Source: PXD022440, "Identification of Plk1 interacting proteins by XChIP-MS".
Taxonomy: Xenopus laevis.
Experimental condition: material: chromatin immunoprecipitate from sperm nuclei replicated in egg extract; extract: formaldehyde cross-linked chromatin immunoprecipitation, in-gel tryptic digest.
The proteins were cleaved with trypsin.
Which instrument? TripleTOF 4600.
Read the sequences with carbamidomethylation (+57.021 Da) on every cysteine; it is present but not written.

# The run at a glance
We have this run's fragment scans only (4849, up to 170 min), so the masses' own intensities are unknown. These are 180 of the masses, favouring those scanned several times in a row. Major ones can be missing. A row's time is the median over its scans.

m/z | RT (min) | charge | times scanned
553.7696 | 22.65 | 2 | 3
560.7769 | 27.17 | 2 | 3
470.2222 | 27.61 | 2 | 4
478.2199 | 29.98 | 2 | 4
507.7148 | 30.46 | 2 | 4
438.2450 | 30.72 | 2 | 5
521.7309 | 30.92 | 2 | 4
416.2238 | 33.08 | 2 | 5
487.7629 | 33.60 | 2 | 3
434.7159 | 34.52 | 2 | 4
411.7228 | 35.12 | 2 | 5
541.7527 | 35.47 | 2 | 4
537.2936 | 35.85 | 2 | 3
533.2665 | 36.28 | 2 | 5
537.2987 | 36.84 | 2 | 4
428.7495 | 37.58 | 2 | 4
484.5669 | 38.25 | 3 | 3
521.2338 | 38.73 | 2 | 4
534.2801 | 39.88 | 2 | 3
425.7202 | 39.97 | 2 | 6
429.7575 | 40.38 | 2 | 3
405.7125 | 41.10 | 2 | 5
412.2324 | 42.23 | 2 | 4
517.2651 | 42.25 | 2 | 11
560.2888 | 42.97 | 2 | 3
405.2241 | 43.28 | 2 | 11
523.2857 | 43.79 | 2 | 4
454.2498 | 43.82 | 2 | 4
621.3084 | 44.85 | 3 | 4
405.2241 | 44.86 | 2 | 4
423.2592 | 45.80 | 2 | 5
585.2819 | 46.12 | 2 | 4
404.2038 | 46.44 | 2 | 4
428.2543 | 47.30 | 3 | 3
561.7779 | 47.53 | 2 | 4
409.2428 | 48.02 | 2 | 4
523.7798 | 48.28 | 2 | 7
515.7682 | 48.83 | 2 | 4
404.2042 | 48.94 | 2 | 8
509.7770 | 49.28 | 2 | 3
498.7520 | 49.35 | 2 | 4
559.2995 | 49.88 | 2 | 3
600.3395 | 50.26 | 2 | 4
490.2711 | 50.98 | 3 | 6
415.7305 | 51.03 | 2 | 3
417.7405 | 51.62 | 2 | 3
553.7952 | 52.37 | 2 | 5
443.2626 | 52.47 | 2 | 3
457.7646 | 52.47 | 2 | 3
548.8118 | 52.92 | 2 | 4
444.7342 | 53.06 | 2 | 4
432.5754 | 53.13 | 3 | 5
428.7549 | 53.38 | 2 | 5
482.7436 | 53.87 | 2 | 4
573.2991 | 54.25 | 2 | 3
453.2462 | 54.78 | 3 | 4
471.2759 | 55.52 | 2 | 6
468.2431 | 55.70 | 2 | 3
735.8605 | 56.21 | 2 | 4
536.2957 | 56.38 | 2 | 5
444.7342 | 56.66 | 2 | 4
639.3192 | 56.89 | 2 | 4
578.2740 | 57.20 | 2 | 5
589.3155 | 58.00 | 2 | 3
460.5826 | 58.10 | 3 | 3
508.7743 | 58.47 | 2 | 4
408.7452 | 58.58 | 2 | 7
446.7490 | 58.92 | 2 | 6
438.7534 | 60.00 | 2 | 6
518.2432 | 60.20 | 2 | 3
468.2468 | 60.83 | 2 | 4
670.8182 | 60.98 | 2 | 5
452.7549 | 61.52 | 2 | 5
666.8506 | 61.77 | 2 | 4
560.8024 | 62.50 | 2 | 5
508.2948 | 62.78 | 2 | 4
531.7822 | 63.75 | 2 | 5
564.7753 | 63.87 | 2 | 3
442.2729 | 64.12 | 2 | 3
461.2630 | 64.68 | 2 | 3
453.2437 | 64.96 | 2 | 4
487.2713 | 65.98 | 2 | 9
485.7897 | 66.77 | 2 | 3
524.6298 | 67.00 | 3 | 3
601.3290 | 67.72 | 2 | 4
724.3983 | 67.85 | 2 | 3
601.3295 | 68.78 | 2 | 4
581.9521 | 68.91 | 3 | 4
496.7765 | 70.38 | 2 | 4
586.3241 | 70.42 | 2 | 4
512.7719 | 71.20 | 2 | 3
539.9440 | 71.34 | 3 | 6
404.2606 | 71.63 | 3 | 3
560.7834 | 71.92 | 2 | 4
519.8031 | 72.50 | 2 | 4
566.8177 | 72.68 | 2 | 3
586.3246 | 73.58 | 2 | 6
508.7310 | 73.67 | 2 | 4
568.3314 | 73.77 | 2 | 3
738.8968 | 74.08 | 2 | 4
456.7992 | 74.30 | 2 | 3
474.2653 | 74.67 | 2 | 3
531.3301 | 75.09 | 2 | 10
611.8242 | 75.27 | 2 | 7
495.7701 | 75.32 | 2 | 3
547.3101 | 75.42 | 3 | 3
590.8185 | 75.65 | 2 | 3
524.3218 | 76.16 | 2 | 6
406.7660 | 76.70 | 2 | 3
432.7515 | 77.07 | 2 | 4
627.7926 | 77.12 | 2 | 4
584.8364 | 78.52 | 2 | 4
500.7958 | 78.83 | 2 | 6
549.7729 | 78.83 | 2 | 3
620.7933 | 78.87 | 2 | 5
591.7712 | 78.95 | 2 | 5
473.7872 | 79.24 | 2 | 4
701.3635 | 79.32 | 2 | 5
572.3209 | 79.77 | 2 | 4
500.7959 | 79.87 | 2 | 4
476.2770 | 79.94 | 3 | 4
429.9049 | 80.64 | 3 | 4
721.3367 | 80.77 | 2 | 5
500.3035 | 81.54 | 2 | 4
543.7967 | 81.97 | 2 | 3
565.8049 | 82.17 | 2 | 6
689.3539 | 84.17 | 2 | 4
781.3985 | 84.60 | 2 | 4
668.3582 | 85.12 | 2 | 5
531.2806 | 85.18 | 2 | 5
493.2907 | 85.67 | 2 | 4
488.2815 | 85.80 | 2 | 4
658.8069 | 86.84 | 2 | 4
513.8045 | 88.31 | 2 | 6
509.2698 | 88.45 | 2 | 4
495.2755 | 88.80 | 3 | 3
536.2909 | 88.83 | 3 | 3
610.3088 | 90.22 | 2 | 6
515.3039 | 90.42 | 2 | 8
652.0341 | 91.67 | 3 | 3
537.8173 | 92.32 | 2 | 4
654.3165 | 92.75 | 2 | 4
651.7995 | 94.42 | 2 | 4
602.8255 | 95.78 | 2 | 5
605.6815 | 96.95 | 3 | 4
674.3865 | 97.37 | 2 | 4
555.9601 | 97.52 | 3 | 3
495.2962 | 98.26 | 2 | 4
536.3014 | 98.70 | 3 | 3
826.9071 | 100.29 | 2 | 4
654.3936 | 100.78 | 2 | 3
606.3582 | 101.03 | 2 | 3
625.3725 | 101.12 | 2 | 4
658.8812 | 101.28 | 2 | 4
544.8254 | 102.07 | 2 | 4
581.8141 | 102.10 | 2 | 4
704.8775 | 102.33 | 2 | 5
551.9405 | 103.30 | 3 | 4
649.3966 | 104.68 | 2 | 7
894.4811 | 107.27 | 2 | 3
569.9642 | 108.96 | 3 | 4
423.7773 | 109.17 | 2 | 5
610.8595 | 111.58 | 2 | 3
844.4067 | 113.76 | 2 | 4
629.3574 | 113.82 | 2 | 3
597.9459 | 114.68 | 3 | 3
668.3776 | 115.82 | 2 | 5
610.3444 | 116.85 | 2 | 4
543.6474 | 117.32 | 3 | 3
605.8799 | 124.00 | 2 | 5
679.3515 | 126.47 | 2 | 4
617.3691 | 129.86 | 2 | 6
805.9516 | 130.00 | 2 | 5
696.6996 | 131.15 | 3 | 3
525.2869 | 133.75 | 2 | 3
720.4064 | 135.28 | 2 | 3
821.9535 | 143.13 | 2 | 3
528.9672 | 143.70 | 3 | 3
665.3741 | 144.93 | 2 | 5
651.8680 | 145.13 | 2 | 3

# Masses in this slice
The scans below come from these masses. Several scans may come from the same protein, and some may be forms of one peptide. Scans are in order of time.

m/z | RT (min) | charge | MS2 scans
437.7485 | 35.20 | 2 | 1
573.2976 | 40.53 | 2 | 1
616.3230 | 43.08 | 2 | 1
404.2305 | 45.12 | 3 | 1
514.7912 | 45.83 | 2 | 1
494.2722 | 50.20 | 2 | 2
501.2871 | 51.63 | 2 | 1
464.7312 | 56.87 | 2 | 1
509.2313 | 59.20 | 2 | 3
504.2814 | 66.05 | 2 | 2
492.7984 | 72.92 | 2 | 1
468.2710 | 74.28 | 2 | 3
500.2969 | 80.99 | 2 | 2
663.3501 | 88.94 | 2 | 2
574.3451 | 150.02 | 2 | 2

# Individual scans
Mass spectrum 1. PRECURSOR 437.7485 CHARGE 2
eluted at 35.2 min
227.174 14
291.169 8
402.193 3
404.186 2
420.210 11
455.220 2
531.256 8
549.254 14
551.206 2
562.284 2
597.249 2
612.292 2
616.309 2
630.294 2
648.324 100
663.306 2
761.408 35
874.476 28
What each peak is:
227.174 → b2
291.169 → y3
420.210 → y4
549.254 → y5
648.324 → y6
761.408 → y7
Best hit: ILVEEGSK (firm)
Protein: Dihydrolipoamide acetyltransferase component of pyruvate dehydrogenase complex (XELAEV_18024502mg, A0A974HL21)

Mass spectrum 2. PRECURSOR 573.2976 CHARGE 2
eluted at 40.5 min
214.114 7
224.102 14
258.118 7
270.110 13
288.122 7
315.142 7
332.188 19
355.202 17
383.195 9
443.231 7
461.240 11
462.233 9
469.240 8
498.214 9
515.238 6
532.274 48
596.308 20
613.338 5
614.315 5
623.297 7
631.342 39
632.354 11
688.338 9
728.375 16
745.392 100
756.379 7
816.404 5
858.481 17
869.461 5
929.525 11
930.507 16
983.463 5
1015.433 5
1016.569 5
What each peak is:
270.110 → b3-18
288.122 → b3
332.188 → y3
383.195 → b4-18
443.231 → y4-18
461.240 → y4
498.214 → b5-17
515.238 → b5
532.274 → y5
596.308 → b6-18
613.338 → y6-18
614.315 → b6
631.342 → y6
745.392 → y7
858.481 → y8
Best hit: ESAINVAEGQK (firm)
Protein: Stomatin-like protein 2, mitochondrial (XELAEV_18008550mg, A0A974E2V6)

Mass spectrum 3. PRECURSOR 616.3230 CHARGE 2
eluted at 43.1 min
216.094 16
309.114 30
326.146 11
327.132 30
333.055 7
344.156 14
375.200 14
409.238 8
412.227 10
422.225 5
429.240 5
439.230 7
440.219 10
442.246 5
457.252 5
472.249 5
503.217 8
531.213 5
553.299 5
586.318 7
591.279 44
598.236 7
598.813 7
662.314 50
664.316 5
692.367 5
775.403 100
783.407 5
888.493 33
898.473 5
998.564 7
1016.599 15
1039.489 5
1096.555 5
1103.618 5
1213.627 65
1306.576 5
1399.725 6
What each peak is:
216.094 → b2
326.146 → b3-18
327.132 → b3-17
344.156 → b3
375.200 → y3
439.230 → b4-18
440.219 → b4-17
457.252 → b4
553.299 → b5-17
591.279 → y5
662.314 → y6
775.403 → y7
888.493 → y8
1039.489 → b10-18
Best hit: QSQILASEAER (firm)
Protein: Stomatin-like protein 2, mitochondrial (XELAEV_18008550mg, A0A974E2V6)

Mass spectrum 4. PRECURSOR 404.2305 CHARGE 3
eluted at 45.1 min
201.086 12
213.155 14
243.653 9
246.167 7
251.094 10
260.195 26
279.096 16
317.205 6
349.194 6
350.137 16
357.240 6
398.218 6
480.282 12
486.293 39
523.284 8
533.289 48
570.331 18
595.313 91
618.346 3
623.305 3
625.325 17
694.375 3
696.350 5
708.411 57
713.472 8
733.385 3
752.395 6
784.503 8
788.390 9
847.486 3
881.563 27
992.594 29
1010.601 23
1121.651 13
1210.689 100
What each peak is:
201.086 → b2
243.653 → y4^2
260.195 → y2
357.240 → y6^2
398.218 → prec-18^3
486.293 → y4
570.331 → y10^2
713.472 → y6
784.503 → y7
881.563 → y8
992.594 → y9-18
1010.601 → y9
1121.651 → y10-18
1210.689 → prec
Best hit: AEEPAKVPELK (firm)
Protein: Thioredoxin domain-containing protein 5 (txndc5.S, A0A1L8FS49)

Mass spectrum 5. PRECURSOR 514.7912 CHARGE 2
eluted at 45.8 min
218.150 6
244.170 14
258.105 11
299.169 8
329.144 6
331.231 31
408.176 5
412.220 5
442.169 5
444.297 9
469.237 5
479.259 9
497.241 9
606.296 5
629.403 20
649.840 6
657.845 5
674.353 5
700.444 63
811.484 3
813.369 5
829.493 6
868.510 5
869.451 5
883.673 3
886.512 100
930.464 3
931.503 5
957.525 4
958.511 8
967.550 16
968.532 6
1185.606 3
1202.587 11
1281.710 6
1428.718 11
What each peak is:
218.150 → y2
329.144 → b4
331.231 → y3
629.403 → y6
700.444 → y7
811.484 → y8-18
829.493 → y8
868.510 → y9-18
886.512 → y9
957.525 → y10
Best hit: AAGEANAILAK (firm)
Protein: Stomatin-like protein 2, mitochondrial (XELAEV_18008550mg, A0A974E2V6)

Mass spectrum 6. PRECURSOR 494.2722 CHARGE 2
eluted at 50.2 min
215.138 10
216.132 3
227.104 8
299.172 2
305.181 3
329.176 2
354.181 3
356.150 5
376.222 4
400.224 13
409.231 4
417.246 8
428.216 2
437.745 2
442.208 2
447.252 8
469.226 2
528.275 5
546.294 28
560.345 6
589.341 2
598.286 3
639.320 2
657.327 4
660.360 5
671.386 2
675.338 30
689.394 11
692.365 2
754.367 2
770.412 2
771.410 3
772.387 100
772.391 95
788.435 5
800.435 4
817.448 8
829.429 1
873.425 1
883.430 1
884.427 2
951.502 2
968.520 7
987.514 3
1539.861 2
What each peak is:
299.172 → b3
305.181 → y3
376.222 → y4
400.224 → y8-18^2
409.231 → y8^2
428.216 → b4
447.252 → y5
560.345 → y6
671.386 → y7-18
689.394 → y7
770.412 → b8
800.435 → y8-17
817.448 → y8
Best hit: GIQEIAASAK (good)
Protein: Dihydrolipoamide acetyltransferase component of pyruvate dehydrogenase complex (XELAEV_18024502mg, A0A974HL21)

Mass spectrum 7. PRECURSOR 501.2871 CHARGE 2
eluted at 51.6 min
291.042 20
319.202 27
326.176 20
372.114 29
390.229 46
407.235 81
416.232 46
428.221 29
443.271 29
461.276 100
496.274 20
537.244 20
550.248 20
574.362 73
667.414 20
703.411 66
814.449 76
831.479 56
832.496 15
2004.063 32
What each peak is:
319.202 → y3
390.229 → y4
407.235 → y8-18^2
416.232 → y8^2
428.221 → b4
443.271 → y5-18
461.276 → y5
574.362 → y6
703.411 → y7
814.449 → y8-17
831.479 → y8
Best hit: GIQEIAATAK (firm)
Protein: a variant or close relative of Dihydrolipoamide acetyltransferase component of pyruvate dehydrogenase complex (XELAEV_18024502mg, A0A974HL21)

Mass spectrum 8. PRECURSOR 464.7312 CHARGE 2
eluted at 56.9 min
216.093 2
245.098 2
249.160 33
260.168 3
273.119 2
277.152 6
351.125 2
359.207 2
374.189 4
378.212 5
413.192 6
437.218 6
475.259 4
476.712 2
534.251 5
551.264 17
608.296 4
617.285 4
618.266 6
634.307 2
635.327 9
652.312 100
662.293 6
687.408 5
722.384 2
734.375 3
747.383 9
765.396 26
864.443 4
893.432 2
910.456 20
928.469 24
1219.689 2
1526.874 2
What each peak is:
249.160 → a2
273.119 → y2-17
437.218 → y3
551.264 → y4
634.307 → y5-18
652.312 → y5
747.383 → y6-18
765.396 → y6
Best hit: YLTNFDR (firm)
Protein: Large ribosomal subunit protein mL45 (mrpl45, P59480)

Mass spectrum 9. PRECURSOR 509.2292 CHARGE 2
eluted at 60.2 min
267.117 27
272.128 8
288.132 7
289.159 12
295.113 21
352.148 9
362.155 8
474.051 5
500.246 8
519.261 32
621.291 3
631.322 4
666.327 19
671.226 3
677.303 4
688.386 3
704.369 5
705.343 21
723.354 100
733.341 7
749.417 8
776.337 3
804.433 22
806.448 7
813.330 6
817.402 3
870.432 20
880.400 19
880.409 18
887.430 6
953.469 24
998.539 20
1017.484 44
What each peak is:
267.117 → a2
289.159 → y2
295.113 → b2
519.261 → y4
666.327 → y5
705.343 → y6-18
723.354 → y6
870.432 → y7
Best hit: M[Oxidation]FGFTENR (firm)
Protein: Large ribosomal subunit protein mL44 (XELAEV_18029945mg, A0A974CUA1)

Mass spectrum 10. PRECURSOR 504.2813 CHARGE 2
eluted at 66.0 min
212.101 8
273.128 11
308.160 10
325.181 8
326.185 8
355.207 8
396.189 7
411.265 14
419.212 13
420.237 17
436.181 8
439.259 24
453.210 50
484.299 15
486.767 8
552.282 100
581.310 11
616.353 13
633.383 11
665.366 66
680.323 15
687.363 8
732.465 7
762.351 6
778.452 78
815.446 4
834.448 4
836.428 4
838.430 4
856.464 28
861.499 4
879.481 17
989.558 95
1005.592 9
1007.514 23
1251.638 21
What each peak is:
212.101 → b2-18
436.181 → y3-17
439.259 → b4-17
453.210 → y3
552.282 → y4
665.366 → y5
778.452 → y6
815.446 → b7-18
861.499 → y7-18
Best hit: QTLIVYDR (firm)
Protein: Large ribosomal subunit protein mL45 (mrpl45, P59480)

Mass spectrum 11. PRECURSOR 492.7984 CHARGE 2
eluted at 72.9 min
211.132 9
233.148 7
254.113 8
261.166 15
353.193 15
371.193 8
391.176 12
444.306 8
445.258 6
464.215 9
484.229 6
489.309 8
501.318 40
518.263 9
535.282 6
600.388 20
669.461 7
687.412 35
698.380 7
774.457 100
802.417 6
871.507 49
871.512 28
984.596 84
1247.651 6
What each peak is:
371.193 → internal PSSV
501.318 → y5
600.388 → y6
774.457 → y8
871.507 → y9
984.596 → prec
Best hit: LPSSVGGVLR (firm)
Protein: Protoporphyrinogen oxidase (ppox.L, A0A1L8FD07)

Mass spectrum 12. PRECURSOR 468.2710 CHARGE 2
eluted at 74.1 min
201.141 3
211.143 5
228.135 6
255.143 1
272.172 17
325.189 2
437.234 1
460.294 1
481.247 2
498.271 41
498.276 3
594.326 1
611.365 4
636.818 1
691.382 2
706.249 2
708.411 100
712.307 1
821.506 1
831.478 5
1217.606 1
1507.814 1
What each peak is:
228.135 → b2
255.143 → y2-17
272.172 → y2
325.189 → b3
481.247 → y4-17
498.271 → y4
594.326 → y5-17
611.365 → y5
691.382 → y6-17
708.411 → y6
821.506 → y7
Best hit: NLPLPEPR (firm)
Protein: Large ribosomal subunit protein mL44 (XELAEV_18029945mg, A0A974CUA1)

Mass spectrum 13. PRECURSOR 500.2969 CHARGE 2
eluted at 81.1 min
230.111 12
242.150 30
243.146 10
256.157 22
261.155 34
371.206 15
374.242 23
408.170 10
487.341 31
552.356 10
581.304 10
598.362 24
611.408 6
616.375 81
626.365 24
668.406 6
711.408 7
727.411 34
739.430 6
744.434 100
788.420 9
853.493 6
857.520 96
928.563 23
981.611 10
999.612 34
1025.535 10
What each peak is:
261.155 → y2
374.242 → y3
598.362 → y5-18
616.375 → y5
626.365 → b6
727.411 → y6-17
739.430 → b7
744.434 → y6
853.493 → b8
857.520 → y7
928.563 → y8
Best hit: AALQELLNK (firm)
Protein: 40S ribosomal protein S25 (rps25.L, A0A8J0T8P6)

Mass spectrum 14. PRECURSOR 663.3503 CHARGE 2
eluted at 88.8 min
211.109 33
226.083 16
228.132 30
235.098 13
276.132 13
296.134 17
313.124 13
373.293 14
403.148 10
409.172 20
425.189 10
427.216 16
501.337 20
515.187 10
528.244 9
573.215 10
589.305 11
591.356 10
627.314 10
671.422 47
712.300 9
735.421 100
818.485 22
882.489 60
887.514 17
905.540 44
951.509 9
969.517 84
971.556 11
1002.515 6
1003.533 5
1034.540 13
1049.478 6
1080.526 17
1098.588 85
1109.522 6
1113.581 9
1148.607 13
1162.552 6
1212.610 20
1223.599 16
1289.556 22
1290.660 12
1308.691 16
What each peak is:
211.109 → b2-17
228.132 → b2
501.337 → y4
671.422 → y6-64
735.421 → y6
818.485 → y7-64
882.489 → y7
951.509 → y8-18
969.517 → y8
1049.478 → b9-17
1080.526 → y9-18
1148.607 → y10-64
1162.552 → b10-17
1212.610 → y10
Best hit: LNESFSM[Oxidation]QLLK (firm)
Protein: Large ribosomal subunit protein mL44 (XELAEV_18029945mg, A0A974CUA1)

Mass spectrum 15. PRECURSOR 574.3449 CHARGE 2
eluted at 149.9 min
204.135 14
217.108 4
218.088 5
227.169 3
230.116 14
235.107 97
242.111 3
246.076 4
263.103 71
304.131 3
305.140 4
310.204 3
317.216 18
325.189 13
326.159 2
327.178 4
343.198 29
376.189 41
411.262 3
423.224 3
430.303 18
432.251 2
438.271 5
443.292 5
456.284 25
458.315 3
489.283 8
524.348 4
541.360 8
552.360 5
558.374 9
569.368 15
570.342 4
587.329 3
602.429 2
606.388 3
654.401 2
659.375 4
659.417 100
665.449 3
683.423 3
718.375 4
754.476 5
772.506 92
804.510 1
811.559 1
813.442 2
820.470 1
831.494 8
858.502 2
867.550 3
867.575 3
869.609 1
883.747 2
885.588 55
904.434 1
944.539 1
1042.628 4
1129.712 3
What each peak is:
204.135 → y2
230.116 → internal TQ
235.107 → a2
263.103 → b2
317.216 → y3
325.189 → internal ITQ-18
343.198 → internal ITQ
376.189 → b3
430.303 → y4
443.292 → y8^2
456.284 → internal LITQ
659.417 → y6
718.375 → b6
754.476 → y7-18
772.506 → y7
813.442 → b7-18
867.575 → y8-18
885.588 → y8
944.539 → b8
Best hit: DFLITQLIGK (firm)
Protein: Large ribosomal subunit protein mL44 (XELAEV_18029945mg, A0A974CUA1)

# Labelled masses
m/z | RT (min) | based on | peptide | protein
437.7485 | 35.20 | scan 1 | ILVEEGSK | Dihydrolipoamide acetyltransferase component of pyruvate dehydrogenase complex (A0A974HL21)
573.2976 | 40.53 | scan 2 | ESAINVAEGQK | Stomatin-like protein 2, mitochondrial (A0A974E2V6)
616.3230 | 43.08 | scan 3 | QSQILASEAER | Stomatin-like protein 2, mitochondrial (A0A974E2V6)
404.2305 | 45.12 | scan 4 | AEEPAKVPELK | txndc5.S
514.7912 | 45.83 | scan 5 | AAGEANAILAK | Stomatin-like protein 2, mitochondrial (A0A974E2V6)
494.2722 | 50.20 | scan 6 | GIQEIAASAK | Dihydrolipoamide acetyltransferase component of pyruvate dehydrogenase complex (A0A974HL21)
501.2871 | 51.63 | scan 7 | GIQEIAATAK | a variant or close relative of Dihydrolipoamide acetyltransferase component of pyruvate dehydrogenase complex (A0A974HL21)
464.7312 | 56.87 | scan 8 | YLTNFDR | mrpl45
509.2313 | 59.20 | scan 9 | M[Oxidation]FGFTENR | Large ribosomal subunit protein mL44 (A0A974CUA1)
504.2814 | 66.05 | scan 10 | QTLIVYDR | mrpl45
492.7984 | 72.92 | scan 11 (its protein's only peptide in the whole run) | LPSSVGGVLR | ppox.L (rests on one peptide)
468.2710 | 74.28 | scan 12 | NLPLPEPR | Large ribosomal subunit protein mL44 (A0A974CUA1)
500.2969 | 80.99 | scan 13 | AALQELLNK | rps25.L
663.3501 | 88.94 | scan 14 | LNESFSM[Oxidation]QLLK | Large ribosomal subunit protein mL44 (A0A974CUA1)
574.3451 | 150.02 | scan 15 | DFLITQLIGK | Large ribosomal subunit protein mL44 (A0A974CUA1)

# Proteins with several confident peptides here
- Scans 1, 6 and 7: 3 peptides of Dihydrolipoamide acetyltransferase component of pyruvate dehydrogenase complex (XELAEV_18024502mg, A0A974HL21) or of its close relatives.
- Scans 2, 3 and 5: 3 peptides of Stomatin-like protein 2, mitochondrial (XELAEV_18008550mg, A0A974E2V6). These scans cover residues 216-237 and 244-254 of its 349 residues.
- Scans 8 and 10: 2 peptides of Large ribosomal subunit protein mL45 (mrpl45, P59480). These scans cover residues 151-157 and 220-227 of its 309 residues.
- Scans 9, 12, 14 and 15: 4 peptides of Large ribosomal subunit protein mL44 (XELAEV_18029945mg, A0A974CUA1). These scans cover residues 70-80, 208-217, 240-247 and 295-302 of its 323 residues.